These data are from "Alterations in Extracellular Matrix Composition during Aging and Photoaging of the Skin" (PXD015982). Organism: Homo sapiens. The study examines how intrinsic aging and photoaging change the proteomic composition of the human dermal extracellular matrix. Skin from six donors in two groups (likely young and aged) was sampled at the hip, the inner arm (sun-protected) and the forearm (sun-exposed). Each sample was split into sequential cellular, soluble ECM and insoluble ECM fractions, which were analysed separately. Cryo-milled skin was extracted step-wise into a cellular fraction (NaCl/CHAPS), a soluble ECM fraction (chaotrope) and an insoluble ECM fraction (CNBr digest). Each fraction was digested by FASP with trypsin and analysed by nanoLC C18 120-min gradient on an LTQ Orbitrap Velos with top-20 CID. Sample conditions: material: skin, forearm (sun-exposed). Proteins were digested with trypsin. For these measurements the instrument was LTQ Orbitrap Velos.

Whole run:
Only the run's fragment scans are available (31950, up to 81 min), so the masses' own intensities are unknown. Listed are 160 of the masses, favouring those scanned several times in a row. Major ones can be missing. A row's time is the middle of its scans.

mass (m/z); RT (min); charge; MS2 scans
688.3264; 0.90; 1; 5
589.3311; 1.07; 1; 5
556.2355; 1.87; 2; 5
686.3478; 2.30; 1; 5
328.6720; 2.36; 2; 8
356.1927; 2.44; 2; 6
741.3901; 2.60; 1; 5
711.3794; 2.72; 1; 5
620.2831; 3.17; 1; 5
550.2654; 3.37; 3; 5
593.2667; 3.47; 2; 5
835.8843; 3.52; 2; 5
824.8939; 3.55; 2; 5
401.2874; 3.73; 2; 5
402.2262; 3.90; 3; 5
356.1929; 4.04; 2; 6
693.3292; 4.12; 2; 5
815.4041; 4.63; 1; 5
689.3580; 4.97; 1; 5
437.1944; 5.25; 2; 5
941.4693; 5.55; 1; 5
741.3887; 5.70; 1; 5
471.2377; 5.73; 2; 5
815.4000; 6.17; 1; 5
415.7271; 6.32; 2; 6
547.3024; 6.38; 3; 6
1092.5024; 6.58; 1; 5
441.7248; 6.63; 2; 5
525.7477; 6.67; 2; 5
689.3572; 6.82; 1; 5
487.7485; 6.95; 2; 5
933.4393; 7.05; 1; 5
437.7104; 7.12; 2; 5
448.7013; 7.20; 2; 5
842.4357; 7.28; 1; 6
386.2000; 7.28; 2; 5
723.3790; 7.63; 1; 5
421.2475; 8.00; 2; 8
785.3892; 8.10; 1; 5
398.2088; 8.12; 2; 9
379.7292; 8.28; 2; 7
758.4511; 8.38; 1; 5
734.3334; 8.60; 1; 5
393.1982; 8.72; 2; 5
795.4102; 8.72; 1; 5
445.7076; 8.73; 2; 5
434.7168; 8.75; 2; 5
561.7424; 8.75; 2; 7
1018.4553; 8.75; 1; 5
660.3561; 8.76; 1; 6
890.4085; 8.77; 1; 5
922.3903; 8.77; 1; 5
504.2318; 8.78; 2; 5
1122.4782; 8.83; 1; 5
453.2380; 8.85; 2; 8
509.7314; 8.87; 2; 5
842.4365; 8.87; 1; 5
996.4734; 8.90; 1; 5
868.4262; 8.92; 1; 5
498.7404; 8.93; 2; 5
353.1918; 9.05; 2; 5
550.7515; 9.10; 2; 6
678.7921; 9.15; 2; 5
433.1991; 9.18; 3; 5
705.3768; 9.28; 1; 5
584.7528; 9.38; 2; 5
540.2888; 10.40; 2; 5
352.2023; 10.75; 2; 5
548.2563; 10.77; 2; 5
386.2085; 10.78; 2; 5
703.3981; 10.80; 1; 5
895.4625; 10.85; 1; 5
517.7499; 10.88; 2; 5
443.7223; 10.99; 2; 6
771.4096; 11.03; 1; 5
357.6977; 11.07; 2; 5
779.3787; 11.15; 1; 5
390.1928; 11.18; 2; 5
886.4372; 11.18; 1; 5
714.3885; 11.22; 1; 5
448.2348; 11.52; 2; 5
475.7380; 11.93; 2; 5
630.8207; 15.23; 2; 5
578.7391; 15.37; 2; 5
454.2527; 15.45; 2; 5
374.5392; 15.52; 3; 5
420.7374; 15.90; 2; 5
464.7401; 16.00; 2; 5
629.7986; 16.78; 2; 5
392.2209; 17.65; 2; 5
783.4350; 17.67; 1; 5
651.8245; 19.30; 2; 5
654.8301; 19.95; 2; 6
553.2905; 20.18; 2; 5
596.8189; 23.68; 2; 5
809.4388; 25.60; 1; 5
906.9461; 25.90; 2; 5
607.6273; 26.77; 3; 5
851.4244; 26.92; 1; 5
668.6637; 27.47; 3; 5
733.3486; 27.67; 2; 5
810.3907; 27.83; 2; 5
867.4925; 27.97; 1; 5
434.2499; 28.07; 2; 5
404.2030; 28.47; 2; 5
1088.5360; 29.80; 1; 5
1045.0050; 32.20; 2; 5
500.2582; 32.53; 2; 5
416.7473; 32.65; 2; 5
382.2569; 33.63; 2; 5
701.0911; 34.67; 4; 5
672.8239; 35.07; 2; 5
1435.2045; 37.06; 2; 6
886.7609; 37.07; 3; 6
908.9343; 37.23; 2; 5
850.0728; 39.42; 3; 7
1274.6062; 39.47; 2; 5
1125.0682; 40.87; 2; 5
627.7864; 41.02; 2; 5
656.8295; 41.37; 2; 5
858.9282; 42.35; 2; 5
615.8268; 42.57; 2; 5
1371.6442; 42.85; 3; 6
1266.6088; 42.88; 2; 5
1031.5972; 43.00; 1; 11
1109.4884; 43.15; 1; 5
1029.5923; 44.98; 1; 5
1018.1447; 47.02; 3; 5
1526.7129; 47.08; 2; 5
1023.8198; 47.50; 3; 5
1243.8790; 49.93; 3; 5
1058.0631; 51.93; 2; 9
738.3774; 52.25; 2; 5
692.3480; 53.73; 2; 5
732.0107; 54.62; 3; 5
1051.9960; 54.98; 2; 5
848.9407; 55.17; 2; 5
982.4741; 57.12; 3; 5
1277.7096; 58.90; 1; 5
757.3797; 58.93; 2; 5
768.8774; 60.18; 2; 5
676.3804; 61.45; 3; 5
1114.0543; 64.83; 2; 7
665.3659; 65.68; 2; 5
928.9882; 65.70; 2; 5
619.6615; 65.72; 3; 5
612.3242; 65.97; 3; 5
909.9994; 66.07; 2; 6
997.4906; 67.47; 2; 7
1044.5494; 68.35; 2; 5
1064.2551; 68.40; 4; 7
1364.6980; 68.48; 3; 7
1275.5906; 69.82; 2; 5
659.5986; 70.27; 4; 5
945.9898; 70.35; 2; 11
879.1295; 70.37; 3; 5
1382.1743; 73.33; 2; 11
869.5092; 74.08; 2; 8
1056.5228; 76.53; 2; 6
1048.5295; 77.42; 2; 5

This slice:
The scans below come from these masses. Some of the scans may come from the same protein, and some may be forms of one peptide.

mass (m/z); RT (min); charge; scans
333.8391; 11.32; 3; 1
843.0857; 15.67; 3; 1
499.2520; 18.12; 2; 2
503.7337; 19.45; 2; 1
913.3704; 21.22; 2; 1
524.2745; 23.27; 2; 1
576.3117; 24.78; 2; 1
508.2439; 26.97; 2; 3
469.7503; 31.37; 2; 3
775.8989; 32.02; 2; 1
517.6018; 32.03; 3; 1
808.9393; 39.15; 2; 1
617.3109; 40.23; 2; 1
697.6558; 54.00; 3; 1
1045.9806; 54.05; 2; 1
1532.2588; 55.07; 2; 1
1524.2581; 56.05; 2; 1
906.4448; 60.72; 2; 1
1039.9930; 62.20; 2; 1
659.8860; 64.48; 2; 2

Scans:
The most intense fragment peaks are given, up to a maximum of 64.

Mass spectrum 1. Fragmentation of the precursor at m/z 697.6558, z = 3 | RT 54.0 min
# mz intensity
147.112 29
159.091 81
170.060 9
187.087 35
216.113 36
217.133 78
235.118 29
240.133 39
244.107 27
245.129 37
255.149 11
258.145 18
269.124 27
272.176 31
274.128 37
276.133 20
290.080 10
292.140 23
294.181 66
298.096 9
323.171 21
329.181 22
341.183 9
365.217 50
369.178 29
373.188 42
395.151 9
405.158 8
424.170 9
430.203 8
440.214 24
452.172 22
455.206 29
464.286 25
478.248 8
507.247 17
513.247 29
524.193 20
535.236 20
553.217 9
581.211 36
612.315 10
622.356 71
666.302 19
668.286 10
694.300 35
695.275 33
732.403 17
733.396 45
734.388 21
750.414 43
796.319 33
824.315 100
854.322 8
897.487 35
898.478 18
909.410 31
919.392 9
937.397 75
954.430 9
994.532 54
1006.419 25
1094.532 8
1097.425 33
Suggested sequence: GWGPHC[Carbamidomethyl]EIC[Carbamidomethyl]PFQGTVAFK (firm, 99%)
Fragment matches: 147.112 is y1, 159.091 is immonium W, 216.113 is a2, 217.133 is internal PF-CO, 235.118 is internal PH, 240.133 is internal GTV-H2O, 244.107 is b2, 245.129 is internal PF, 258.145 is internal GTV, 276.133 is internal FQ, 290.080 is internal C[Carbamidomethyl]E, 292.140 is internal GPH, 294.181 is y2, 298.096 is internal HC[Carbamidomethyl], 329.181 is internal GTVA, 365.217 is y3, 373.188 is internal PFQ, 395.151 is internal PHC[Carbamidomethyl], 405.158 is internal C[Carbamidomethyl]PF, 452.172 is internal GPHC[Carbamidomethyl], 464.286 is y4, 507.247 is a5, 524.193 is internal PHC[Carbamidomethyl]E, 535.236 is b5, 622.356 is y6, 695.275 is b6, 732.403 is y7-H2O, 733.396 is y7-NH3, 750.414 is y7, 796.319 is a7, 824.315 is b7, 897.487 is y8, 919.392 is b8-H2O, 937.397 is b8, 994.532 is y9, 1097.425 is b9

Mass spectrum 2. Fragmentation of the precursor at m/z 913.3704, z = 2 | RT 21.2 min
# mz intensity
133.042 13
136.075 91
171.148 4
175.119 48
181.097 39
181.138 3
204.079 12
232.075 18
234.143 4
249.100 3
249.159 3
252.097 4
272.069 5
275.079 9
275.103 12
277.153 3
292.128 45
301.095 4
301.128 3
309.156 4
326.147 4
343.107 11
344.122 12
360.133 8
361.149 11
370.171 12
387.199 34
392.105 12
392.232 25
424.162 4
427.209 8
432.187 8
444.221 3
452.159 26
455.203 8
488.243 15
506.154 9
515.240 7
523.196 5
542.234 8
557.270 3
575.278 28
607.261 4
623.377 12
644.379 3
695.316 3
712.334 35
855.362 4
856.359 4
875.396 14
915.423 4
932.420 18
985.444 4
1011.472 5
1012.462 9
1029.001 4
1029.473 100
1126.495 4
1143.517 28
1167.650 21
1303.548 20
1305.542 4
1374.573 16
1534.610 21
Suggested sequence: YQC[Carbamidomethyl]AC[Carbamidomethyl]NPGYHSTPDR (firm, 99%)
Fragment matches: 133.042 is immonium C(cam), 136.075 is immonium Y, 175.119 is y1, 204.079 is internal C[Carbamidomethyl]A-CO, 232.075 is internal C[Carbamidomethyl]A, 275.079 is internal C[Carbamidomethyl]N, 275.103 is b2-NH3, 292.128 is b2, 301.128 is internal YH, 326.147 is internal HST, 360.133 is internal QC[Carbamidomethyl]A, 370.171 is y3-NH3, 387.199 is y3, 392.105 is internal C[Carbamidomethyl]AC[Carbamidomethyl], 424.162 is a3, 432.187 is internal NPGY, 452.159 is b3, 455.203 is internal PGYH, 488.243 is y4, 515.240 is y9^2, 523.196 is b4, 542.234 is internal PGYHS, 557.270 is y5-H2O, 575.278 is y5, 695.316 is y6-NH3, 712.334 is y6, 875.396 is y7, 932.420 is y8, 1011.472 is y9-H2O, 1029.473 is y9, 1126.495 is y10-NH3, 1143.517 is y10, 1303.548 is y11, 1374.573 is y12, 1534.610 is y13

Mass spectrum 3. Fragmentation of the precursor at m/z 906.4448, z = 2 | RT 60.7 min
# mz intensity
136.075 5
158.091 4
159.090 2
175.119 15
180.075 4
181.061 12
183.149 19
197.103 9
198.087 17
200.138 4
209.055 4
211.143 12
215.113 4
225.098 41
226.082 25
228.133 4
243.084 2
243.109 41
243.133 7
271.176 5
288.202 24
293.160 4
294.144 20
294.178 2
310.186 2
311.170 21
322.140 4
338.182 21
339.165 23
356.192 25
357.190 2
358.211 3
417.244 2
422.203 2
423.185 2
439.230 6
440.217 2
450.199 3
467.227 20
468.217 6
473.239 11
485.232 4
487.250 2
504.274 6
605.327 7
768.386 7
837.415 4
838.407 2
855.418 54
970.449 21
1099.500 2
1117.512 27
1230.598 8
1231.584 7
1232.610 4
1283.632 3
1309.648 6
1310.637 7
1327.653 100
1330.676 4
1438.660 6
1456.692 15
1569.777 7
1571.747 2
Suggested sequence: QNLEPLFDSYTSELR (firm, 99%)
Fragment matches: 136.075 is immonium Y, 158.091 is y1-NH3, 175.119 is y1, 183.149 is internal PL-CO, 200.138 is internal NL-CO, 211.143 is internal PL, 215.113 is a2, 225.098 is b2-H2O, 226.082 is b2-NH3, 228.133 is internal NL, 243.109 is b2, 243.133 is internal LE, 271.176 is y2-NH3, 288.202 is y2, 338.182 is b3-H2O, 339.165 is b3-NH3, 356.192 is b3, 358.211 is internal PLF, 417.244 is y3, 467.227 is b4-H2O, 473.239 is internal PLFD, 485.232 is b4, 487.250 is y4-NH3, 504.274 is y4, 605.327 is y5, 768.386 is y6, 837.415 is y7-H2O, 855.418 is y7, 970.449 is y8, 1099.500 is y9-H2O, 1117.512 is y9, 1230.598 is y10, 1309.648 is y11-H2O, 1327.653 is y11, 1456.692 is y12, 1569.777 is y13

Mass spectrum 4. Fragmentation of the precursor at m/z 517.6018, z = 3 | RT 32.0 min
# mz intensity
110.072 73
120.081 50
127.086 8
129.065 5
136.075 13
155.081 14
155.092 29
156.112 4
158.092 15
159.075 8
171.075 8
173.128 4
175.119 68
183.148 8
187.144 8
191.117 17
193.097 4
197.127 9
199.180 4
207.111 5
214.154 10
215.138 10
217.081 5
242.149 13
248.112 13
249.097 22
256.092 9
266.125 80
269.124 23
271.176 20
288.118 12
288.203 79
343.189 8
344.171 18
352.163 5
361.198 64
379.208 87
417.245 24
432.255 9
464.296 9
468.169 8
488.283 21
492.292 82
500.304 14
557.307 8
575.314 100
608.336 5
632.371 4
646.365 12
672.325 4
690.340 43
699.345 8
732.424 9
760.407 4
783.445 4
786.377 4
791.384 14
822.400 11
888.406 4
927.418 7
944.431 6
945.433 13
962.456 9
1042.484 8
Suggested sequence: HQILPGNTDSAEIR (firm, 99%)
Fragment matches: 110.072 is immonium H, 127.086 is internal PG-CO, 155.081 is internal PG, 158.092 is y1-NH3, 159.075 is internal SA, 175.119 is y1, 214.154 is internal QI-CO, 217.081 is internal TD, 242.149 is internal QI, 248.112 is b2-H2O, 249.097 is b2-NH3, 266.125 is b2, 269.124 is internal PGN, 271.176 is y2-NH3, 288.118 is internal SAE, 288.203 is y2, 361.198 is b3-H2O, 379.208 is b3, 417.245 is y3, 464.296 is a4, 488.283 is y4, 492.292 is b4, 557.307 is y5-H2O, 575.314 is y5, 646.365 is b6, 672.325 is y6-H2O, 690.340 is y6, 760.407 is b7, 791.384 is y7, 888.406 is y8-NH3, 945.433 is y9-NH3, 962.456 is y9, 1042.484 is y10-NH3

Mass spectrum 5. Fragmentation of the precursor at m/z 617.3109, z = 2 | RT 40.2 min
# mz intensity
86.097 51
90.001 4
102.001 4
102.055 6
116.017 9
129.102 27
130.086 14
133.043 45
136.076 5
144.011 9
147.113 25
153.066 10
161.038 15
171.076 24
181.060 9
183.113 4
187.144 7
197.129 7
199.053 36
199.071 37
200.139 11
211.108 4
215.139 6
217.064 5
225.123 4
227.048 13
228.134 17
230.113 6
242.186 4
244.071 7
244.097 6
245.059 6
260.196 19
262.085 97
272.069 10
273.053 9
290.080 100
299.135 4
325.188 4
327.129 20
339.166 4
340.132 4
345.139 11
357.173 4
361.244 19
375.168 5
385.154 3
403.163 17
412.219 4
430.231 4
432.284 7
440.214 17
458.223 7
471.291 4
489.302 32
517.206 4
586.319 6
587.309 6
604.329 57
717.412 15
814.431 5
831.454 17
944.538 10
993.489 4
Suggested sequence: C[Carbamidomethyl]EININ[Deamidated]GATLK (firm, 99%)
Fragment matches: 86.097 is immonium L/I, 102.055 is immonium E, 129.102 is y1-H2O, 130.086 is y1-NH3, 133.043 is a1, 147.113 is y1, 187.144 is internal TL-CO, 197.129 is internal TL-H2O, 200.139 is internal IN-CO, 215.139 is internal TL, 228.134 is internal IN, 230.113 is internal GAT, 242.186 is y2-H2O, 260.196 is y2, 262.085 is a2, 272.069 is b2-H2O, 290.080 is b2, 339.166 is internal EIN-H2O, 345.139 is internal N[Deamidated]GAT, 357.173 is internal EIN, 361.244 is y3, 375.168 is a3, 385.154 is b3-H2O, 403.163 is b3, 432.284 is y4, 471.291 is y5-H2O, 489.302 is y5, 517.206 is b4, 586.319 is y6-H2O, 604.329 is y6, 717.412 is y7, 814.431 is y8-NH3, 831.454 is y8, 944.538 is y9

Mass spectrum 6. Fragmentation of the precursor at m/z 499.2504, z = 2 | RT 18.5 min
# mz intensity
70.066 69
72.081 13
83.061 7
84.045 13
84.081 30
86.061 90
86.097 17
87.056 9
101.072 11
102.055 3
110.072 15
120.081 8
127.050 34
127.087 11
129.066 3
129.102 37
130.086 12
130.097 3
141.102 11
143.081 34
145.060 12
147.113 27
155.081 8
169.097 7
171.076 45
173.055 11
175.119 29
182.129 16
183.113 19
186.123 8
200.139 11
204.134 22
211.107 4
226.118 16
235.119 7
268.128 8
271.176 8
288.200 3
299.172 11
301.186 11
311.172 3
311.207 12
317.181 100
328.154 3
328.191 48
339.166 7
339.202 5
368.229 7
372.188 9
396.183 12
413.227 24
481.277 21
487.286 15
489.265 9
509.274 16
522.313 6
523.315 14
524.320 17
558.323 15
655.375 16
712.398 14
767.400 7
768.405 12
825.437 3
Suggested sequence: GDP[Oxidation]GPAGLP[Oxidation]GK (fair, 75%)
Fragment matches: 70.066 is immonium P, 84.081 is immonium K-NH3, 86.097 is immonium L/I, 129.102 is y1-H2O, 130.086 is y1-NH3, 145.060 is a2, 147.113 is y1, 173.055 is b2, 186.123 is y2-H2O, 204.134 is y2, 226.118 is internal GPA, 268.128 is internal P[Oxidation]GP, 299.172 is y3-H2O, 317.181 is y3, 328.191 is y7^2, 339.166 is internal P[Oxidation]GPA, 339.202 is internal PAGL, 413.227 is y9^2, 487.286 is y5, 509.274 is internal P[Oxidation]GPAGL, 558.323 is y6, 655.375 is y7, 712.398 is y8, 825.437 is y9

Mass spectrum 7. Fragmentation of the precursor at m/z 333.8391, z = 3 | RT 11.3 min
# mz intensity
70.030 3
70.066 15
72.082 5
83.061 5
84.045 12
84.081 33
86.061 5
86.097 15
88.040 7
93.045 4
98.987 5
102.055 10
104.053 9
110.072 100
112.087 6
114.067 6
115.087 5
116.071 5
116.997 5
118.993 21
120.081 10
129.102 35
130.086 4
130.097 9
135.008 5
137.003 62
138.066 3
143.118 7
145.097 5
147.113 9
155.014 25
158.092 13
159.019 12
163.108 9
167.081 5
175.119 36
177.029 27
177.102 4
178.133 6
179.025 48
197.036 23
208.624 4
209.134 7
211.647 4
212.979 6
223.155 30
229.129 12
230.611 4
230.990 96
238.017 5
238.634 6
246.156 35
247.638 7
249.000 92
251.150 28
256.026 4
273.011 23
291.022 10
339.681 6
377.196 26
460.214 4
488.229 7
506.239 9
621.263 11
Suggested sequence: HLKDEMAR (firm, 99%)
Fragment matches: 84.045 is immonium E-H2O, 84.081 is immonium K-NH3, 86.097 is immonium L/I, 88.040 is immonium D, 102.055 is immonium E, 104.053 is immonium M, 110.072 is immonium H, 112.087 is immonium R-NH3, 158.092 is y1-NH3, 175.119 is y1, 223.155 is a2, 229.129 is y2-NH3, 238.634 is b4-H2O^2, 246.156 is y2, 247.638 is b4^2, 251.150 is b2, 377.196 is y3, 488.229 is y4-H2O, 506.239 is y4, 621.263 is y5

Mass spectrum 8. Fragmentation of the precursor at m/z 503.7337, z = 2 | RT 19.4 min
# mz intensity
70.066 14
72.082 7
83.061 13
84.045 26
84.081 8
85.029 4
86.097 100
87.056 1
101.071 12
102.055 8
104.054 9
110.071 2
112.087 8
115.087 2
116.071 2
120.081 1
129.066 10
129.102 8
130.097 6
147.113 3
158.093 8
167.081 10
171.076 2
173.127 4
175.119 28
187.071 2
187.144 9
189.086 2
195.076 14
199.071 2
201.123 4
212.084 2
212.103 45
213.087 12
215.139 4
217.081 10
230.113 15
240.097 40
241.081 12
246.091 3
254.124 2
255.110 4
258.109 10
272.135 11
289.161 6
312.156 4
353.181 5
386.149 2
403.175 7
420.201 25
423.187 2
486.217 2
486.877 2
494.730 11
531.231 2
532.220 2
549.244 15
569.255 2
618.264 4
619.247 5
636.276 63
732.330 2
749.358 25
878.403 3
Suggested sequence: QEISEMNR (firm, 99%)
Fragment matches: 84.045 is immonium E-H2O, 86.097 is immonium L/I, 87.056 is immonium N, 101.071 is a1, 102.055 is immonium E, 104.054 is immonium M, 112.087 is immonium R-NH3, 158.093 is y1-NH3, 173.127 is internal IS-CO, 175.119 is y1, 189.086 is internal SE-CO, 199.071 is internal SE-H2O, 201.123 is internal IS, 217.081 is internal SE, 230.113 is a2, 240.097 is b2-H2O, 241.081 is b2-NH3, 246.091 is internal MN, 258.109 is b2, 272.135 is y2-NH3, 289.161 is y2, 353.181 is b3-H2O, 403.175 is y3-NH3, 420.201 is y3, 494.730 is precursor-H2O^2, 531.231 is y4-H2O, 532.220 is y4-NH3, 549.244 is y4, 569.255 is b5-H2O, 618.264 is y5-H2O, 619.247 is y5-NH3, 636.276 is y5, 732.330 is y6-NH3, 749.358 is y6, 878.403 is y7

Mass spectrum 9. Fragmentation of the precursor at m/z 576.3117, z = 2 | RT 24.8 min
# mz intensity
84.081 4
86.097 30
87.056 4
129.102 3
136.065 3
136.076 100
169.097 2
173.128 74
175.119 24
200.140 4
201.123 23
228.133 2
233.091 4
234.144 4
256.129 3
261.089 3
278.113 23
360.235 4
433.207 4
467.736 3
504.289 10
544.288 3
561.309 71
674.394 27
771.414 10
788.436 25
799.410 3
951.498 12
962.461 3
Suggested sequence: SLYNLGGSK[Carbamidomethyl]R (good, 90%)
Fragment matches: 86.097 is immonium L/I, 87.056 is immonium N, 136.076 is immonium Y, 173.128 is a2, 175.119 is y1, 200.140 is internal NL-CO, 201.123 is b2, 228.133 is internal NL, 278.113 is internal YN, 360.235 is y2, 467.736 is y8-NH3^2, 504.289 is y4, 544.288 is y5-NH3, 561.309 is y5, 674.394 is y6, 771.414 is y7-NH3, 788.436 is y7, 951.498 is y8

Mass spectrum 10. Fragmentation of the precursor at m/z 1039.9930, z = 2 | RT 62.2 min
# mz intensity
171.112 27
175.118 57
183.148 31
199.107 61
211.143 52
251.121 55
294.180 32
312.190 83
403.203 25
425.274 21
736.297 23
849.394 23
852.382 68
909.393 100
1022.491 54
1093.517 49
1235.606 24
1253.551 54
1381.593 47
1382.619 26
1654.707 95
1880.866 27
Suggested sequence: TPLLGTDQC[Carbamidomethyl]ALGPSFWC[Carbamidomethyl]R (firm, 99%)
Fragment matches: 171.112 is a2, 175.118 is y1, 183.148 is internal PL-CO, 199.107 is b2, 211.143 is internal PL, 294.180 is b3-H2O, 312.190 is b3, 425.274 is b4, 852.382 is y6, 909.393 is y7, 1022.491 is y8, 1093.517 is y9, 1253.551 is y10, 1381.593 is y11, 1654.707 is y14, 1880.866 is y16

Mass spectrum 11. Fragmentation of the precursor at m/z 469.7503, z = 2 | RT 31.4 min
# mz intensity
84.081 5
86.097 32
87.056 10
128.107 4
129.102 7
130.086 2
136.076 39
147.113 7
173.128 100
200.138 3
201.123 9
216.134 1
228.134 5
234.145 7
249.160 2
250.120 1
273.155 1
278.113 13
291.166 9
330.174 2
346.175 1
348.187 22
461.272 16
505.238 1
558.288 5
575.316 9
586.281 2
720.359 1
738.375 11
Compared with scan 9, the neutral mass is about 213.12 Da lighter. Shared peaks include scan 9's b2. Shifted by that mass: scan 9's y2 to 147.113 (y1 here), y4 to 291.166 (y3 here), y5 to 348.187 (y4 here), y6 to 461.272 (y5 here), y7 to 575.316 (y6 here).
Suggested sequence: SLYNLGGSK (firm, 99%)
Fragment matches: 84.081 is immonium K-NH3, 86.097 is immonium L/I, 87.056 is immonium N, 129.102 is y1-H2O, 130.086 is y1-NH3, 136.076 is immonium Y, 147.113 is y1, 173.128 is a2, 200.138 is internal NL-CO, 201.123 is b2, 216.134 is y2-H2O, 228.134 is internal NL, 234.145 is y2, 250.120 is internal YN-CO, 273.155 is y3-H2O, 278.113 is internal YN, 291.166 is y3, 330.174 is y4-H2O, 346.175 is b3-H2O, 348.187 is y4, 461.272 is y5, 558.288 is y6-NH3, 575.316 is y6, 738.375 is y7

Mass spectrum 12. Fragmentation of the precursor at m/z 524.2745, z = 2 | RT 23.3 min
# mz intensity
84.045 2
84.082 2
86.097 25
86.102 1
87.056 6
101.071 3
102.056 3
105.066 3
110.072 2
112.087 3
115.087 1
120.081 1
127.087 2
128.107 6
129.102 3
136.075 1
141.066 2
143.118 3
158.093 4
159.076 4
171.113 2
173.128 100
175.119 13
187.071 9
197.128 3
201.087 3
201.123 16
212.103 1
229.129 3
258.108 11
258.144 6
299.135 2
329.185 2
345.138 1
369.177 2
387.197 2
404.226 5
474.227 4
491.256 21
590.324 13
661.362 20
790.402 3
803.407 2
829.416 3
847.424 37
Suggested sequence: SIGEAVSGTAR (firm, 99%)
Fragment matches: 84.045 is immonium E-H2O, 86.097 is immonium L/I, 102.056 is immonium E, 112.087 is immonium R-NH3, 141.066 is internal GT-H2O, 143.118 is internal IG-CO, 158.093 is y1-NH3, 159.076 is internal GT, 171.113 is internal IG, 173.128 is a2, 175.119 is y1, 187.071 is internal GE, 201.087 is internal EA, 201.123 is b2, 229.129 is y2-NH3, 258.108 is internal GEA, 258.144 is b3, 369.177 is b4-H2O, 387.197 is y4-NH3, 404.226 is y4, 474.227 is y5-NH3, 491.256 is y5, 590.324 is y6, 661.362 is y7, 790.402 is y8, 829.416 is y9-H2O, 847.424 is y9

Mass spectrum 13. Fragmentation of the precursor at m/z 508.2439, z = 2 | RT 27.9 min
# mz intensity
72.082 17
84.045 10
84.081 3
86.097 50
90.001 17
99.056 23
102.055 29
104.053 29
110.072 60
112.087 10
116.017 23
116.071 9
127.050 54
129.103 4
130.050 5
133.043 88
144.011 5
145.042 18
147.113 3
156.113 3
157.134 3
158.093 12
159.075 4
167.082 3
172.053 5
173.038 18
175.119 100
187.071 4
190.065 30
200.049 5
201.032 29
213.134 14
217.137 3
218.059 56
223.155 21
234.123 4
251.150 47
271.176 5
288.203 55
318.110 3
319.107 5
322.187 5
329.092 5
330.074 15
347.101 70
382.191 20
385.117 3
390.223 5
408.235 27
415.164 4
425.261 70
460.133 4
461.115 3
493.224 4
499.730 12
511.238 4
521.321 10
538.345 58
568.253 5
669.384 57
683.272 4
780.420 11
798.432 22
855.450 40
Suggested sequence: C[Carbamidomethyl]GEMLHIR (firm, 99%)
Fragment matches: 84.045 is immonium E-H2O, 86.097 is immonium L/I, 102.055 is immonium E, 104.053 is immonium M, 110.072 is immonium H, 112.087 is immonium R-NH3, 133.043 is a1, 158.093 is y1-NH3, 159.075 is internal GE-CO, 175.119 is y1, 187.071 is internal GE, 190.065 is a2, 200.049 is b2-H2O, 218.059 is b2, 223.155 is internal LH-CO, 251.150 is internal LH, 271.176 is y2-NH3, 288.203 is y2, 318.110 is internal GEM, 319.107 is a3, 329.092 is b3-H2O, 347.101 is b3, 382.191 is internal MLH, 408.235 is y3-NH3, 425.261 is y3, 460.133 is b4-H2O, 499.730 is precursor-NH3^2, 521.321 is y4-NH3, 538.345 is y4, 669.384 is y5, 780.420 is y6-H2O, 798.432 is y6, 855.450 is y7

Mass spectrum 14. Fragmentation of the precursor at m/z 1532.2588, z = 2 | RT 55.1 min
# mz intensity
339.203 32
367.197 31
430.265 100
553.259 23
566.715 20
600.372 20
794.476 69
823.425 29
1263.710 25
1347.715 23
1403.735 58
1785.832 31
Suggested sequence: GIP[Oxidation]GPVGEQGLP[Oxidation]GSP[Oxidation]GPDGPPGPM[Oxidation]GPPGLP[Oxidation]GLK (speculative, 20%) or GIP[Oxidation]GP[Oxidation]VGEQGLP[Oxidation]GSPGPDGPP[Oxidation]GPMGPPGLP[Oxidation]GLK (speculative, 10%)
The doubt is over which residue is modified.
Fragment matches for the first candidate: 367.197 is internal P[Oxidation]GPV, 430.265 is y4, 553.259 is internal P[Oxidation]GPVGE, 600.372 is y6, 794.476 is y8, 1403.735 is y15

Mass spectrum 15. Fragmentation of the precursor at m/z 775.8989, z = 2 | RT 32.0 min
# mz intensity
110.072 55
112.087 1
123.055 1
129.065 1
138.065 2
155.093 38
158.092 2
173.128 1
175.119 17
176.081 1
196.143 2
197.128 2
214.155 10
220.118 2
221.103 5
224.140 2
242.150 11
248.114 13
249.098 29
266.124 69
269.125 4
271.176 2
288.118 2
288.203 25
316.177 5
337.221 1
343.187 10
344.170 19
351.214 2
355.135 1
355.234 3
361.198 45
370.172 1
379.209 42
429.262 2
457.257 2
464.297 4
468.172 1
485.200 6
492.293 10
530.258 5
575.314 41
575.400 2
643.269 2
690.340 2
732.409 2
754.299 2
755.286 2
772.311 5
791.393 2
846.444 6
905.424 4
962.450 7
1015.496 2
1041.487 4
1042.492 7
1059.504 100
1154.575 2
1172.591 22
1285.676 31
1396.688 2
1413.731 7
Same neutral mass as scan 4, in a different charge state and at about the same time. The peaks in common include scan 4's b3, b4, y1, y2, y5, y6, y7 and y9.
Suggested sequence: HQILPGNTDSAEIR (firm, 99%)
Fragment matches: 110.072 is immonium H, 112.087 is immonium R-NH3, 158.092 is y1-NH3, 175.119 is y1, 214.155 is internal QI-CO, 242.150 is internal QI, 248.114 is b2-H2O, 249.098 is b2-NH3, 266.124 is b2, 269.125 is internal PGN, 271.176 is y2-NH3, 288.118 is internal SAE, 288.203 is y2, 351.214 is a3, 355.234 is internal QIL, 361.198 is b3-H2O, 370.172 is internal PGNT, 379.209 is b3, 464.297 is a4, 485.200 is internal PGNTD, 492.293 is b4, 530.258 is y10^2, 575.314 is y5, 690.340 is y6, 791.393 is y7, 905.424 is y8, 962.450 is y9, 1041.487 is y10-H2O, 1059.504 is y10, 1154.575 is y11-H2O, 1172.591 is y11, 1285.676 is y12, 1413.731 is y13

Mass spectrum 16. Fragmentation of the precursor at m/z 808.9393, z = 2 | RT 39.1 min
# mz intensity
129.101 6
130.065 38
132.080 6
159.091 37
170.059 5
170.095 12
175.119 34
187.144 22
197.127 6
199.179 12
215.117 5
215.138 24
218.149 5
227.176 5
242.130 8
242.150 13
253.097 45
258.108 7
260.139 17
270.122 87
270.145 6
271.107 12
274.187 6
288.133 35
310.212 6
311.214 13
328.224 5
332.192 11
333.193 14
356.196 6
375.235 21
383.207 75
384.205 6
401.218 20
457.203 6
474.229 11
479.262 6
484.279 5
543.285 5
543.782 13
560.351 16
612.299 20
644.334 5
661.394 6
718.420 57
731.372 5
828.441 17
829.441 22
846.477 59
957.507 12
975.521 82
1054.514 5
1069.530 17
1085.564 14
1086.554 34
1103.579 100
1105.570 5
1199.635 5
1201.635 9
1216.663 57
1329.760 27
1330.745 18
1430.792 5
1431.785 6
Suggested sequence: WTLLQEQGTK[Carbamidomethyl]TVR (good, 90%)
Fragment matches: 159.091 is immonium W, 175.119 is y1, 187.144 is internal TL-CO, 197.127 is internal TL-H2O, 199.179 is internal LL-CO, 215.138 is internal TL, 227.176 is internal LL, 242.150 is internal LQ, 258.108 is internal QE, 260.139 is a2, 270.122 is b2-H2O, 274.187 is y2, 288.133 is b2, 310.212 is internal TLL-H2O, 328.224 is internal TLL, 375.235 is y3, 383.207 is b3-H2O, 401.218 is b3, 479.262 is y8-H2O^2, 484.279 is internal LLQE, 543.285 is y9-H2O^2, 543.782 is y9-NH3^2, 560.351 is y4, 661.394 is y5, 718.420 is y6, 846.477 is y7, 957.507 is y8-H2O, 975.521 is y8, 1085.564 is y9-H2O, 1086.554 is y9-NH3, 1103.579 is y9, 1199.635 is y10-NH3, 1216.663 is y10, 1430.792 is y12, 1431.785 is y12+i

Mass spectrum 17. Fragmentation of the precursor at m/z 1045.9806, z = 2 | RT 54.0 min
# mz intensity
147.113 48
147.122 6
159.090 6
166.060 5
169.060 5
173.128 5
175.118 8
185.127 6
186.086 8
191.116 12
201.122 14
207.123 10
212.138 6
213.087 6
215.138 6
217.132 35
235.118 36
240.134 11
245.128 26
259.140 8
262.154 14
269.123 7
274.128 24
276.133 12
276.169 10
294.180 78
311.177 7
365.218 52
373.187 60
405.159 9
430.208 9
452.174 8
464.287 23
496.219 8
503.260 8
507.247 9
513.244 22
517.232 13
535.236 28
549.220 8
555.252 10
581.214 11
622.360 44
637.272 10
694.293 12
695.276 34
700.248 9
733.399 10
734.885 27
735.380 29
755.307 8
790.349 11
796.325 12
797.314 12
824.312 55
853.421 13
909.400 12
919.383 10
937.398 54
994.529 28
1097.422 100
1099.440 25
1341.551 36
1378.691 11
The same neutral mass as scan 1, at another charge and at about the same time. Shared peaks include that scan's b8, b9, y1, y2, y3, y4, y6 and y9.
Suggested sequence: GWGPHC[Carbamidomethyl]EIC[Carbamidomethyl]PFQGTVAFK (firm, 99%)
Fragment matches: 147.113 is y1, 159.090 is immonium W, 173.128 is internal TV-CO, 186.086 is internal QG, 201.122 is internal TV, 207.123 is internal PH-CO, 217.132 is internal PF-CO, 235.118 is internal PH, 245.128 is internal PF, 276.133 is internal FQ, 276.169 is y2-H2O, 294.180 is y2, 365.218 is y3, 373.187 is internal PFQ, 405.159 is internal C[Carbamidomethyl]PF, 430.208 is internal PFQG, 452.174 is internal GPHC[Carbamidomethyl], 464.287 is y4, 507.247 is a5, 517.232 is b5-H2O, 535.236 is b5, 549.220 is b9^2, 622.360 is y6, 637.272 is internal PHC[Carbamidomethyl]EI, 695.276 is b6, 733.399 is y7-NH3, 755.307 is b13-NH3^2, 796.325 is a7, 824.312 is b7, 909.400 is a8, 919.383 is b8-H2O, 937.398 is b8, 994.529 is y9, 1097.422 is b9, 1341.551 is b11, 1378.691 is y12-H2O

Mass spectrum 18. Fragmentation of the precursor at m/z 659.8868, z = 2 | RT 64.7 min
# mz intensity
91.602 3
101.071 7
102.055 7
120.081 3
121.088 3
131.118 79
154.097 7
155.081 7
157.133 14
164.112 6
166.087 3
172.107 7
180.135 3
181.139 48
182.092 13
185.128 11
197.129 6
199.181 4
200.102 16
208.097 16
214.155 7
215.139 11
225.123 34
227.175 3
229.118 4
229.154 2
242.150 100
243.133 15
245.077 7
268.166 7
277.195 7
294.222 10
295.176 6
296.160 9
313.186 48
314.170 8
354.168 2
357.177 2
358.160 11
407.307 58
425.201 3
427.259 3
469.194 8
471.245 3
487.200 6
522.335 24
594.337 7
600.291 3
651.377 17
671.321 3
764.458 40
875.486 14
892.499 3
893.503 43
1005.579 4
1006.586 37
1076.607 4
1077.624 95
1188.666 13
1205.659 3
Suggested sequence: IQAIELEDLLR[Label:13C(6)] (firm, 99%)
Fragment matches: 101.071 is immonium Q, 102.055 is immonium E, 157.133 is internal AI-CO, 164.112 is y1-NH3, 172.107 is internal QA-CO, 181.139 is y1, 185.128 is internal AI, 199.181 is internal LL-CO, 200.102 is internal QA, 214.155 is a2, 215.139 is internal IE-CO, 225.123 is b2-NH3, 227.175 is internal LL, 229.118 is internal DL, 242.150 is b2, 243.133 is internal IE, 245.077 is internal ED, 277.195 is y2-NH3, 294.222 is y2, 295.176 is b3-H2O, 296.160 is b3-NH3, 313.186 is b3, 314.170 is internal AIE, 358.160 is internal LED, 407.307 is y3, 471.245 is internal LEDL, 487.200 is internal ELED, 522.335 is y4, 594.337 is y10-H2O^2, 651.377 is y5, 764.458 is y6, 875.486 is y7-H2O, 893.503 is y7, 1006.586 is y8, 1077.624 is y9

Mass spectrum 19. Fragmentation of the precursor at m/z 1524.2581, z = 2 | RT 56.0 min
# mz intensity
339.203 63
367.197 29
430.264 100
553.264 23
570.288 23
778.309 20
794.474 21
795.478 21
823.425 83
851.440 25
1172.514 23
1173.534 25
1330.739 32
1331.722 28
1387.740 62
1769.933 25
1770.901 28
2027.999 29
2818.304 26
Suggested sequence: GIP[Oxidation]GPVGEQGLP[Oxidation]GSP[Oxidation]GPDGPPGPMGPPGLP[Oxidation]GLK (speculative, 25%)
Fragment matches: 367.197 is internal P[Oxidation]GPV, 430.264 is y4, 553.264 is internal P[Oxidation]GPVGE, 794.474 is y8, 795.478 is y8+i, 823.425 is a9, 851.440 is b9, 1330.739 is y14, 1387.740 is y15

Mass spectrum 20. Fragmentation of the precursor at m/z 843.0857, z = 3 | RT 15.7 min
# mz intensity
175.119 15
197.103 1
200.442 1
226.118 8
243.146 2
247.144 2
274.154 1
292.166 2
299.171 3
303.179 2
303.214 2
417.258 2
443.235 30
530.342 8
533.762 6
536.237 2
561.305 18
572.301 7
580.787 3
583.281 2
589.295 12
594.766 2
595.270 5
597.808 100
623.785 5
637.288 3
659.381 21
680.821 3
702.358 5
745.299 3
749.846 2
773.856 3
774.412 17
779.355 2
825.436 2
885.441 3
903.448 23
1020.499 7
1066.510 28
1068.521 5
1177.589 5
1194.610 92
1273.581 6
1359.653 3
Suggested sequence: no confident match

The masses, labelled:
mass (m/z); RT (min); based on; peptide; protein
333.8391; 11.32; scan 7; HLKDEMAR; DES
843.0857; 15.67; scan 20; unlabelled; -
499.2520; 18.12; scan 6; GDP[Oxidation]GPAGLP[Oxidation]GK (uncertain); COL5A1, if the peptide is right
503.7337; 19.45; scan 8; QEISEMNR; KRT75 (or a close relative)
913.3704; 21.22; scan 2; YQC[Carbamidomethyl]AC[Carbamidomethyl]NPGYHSTPDR; FBN1
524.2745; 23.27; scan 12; SIGEAVSGTAR; COL7A1
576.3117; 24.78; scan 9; SLYNLGGSK[Carbamidomethyl]R; KRT5 (or a close relative)
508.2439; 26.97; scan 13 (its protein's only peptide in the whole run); C[Carbamidomethyl]GEMLHIR; AQP3 (rests on one peptide)
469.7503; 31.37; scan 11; SLYNLGGSK; KRT5 (or a close relative)
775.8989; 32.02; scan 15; HQILPGNTDSAEIR; COL7A1
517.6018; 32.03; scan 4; HQILPGNTDSAEIR; COL7A1
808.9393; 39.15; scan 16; WTLLQEQGTK[Carbamidomethyl]TVR; KRT5 (or a close relative)
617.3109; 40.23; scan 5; C[Carbamidomethyl]EININ[Deamidated]GATLK; FBN1
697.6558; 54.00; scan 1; GWGPHC[Carbamidomethyl]EIC[Carbamidomethyl]PFQGTVAFK; FBN1
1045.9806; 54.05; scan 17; GWGPHC[Carbamidomethyl]EIC[Carbamidomethyl]PFQGTVAFK; FBN1
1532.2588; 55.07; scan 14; GIP[Oxidation]GPVGEQGLP[Oxidation]GSP[Oxidation]GPDGPPGPM[Oxidation]GPPGLP[Oxidation]GLK (only a guess); COL5A1, if the peptide is right
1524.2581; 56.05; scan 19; GIP[Oxidation]GPVGEQGLP[Oxidation]GSP[Oxidation]GPDGPPGPMGPPGLP[Oxidation]GLK (only a guess); COL5A1, if the peptide is right
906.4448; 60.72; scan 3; QNLEPLFDSYTSELR; KRT75 (or a close relative)
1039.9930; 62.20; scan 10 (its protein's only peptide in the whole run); TPLLGTDQC[Carbamidomethyl]ALGPSFWC[Carbamidomethyl]R; PSAPL1 (rests on one peptide)
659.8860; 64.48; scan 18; IQAIELEDLLR[Label:13C(6)]; BGN

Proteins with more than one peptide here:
- Scans 1, 2, 5 and 17: 3 peptides of Fibrillin-1 (FBN1, P35555). These scans cover residues 862-872, 1178-1192 and 2370-2387 of its 2871 residues.
- Scans 3 and 8: 2 peptides of Keratin, type II cytoskeletal 75 (KRT75, O95678). These scans cover residues 194-208 and 365-372 of its 551 residues.
- Scans 4, 12 and 15: 2 peptides of Collagen alpha-1(VII) chain (COL7A1, Q02388). These scans cover residues 314-324 and 819-832 of its 2944 residues.
- Scans 9, 11 and 16: 3 peptides of Keratin, type II cytoskeletal 5 (KRT5, P13647). These scans cover residues 64-73 and 200-212 of its 590 residues. 1 of the peptides could also come from a close relative.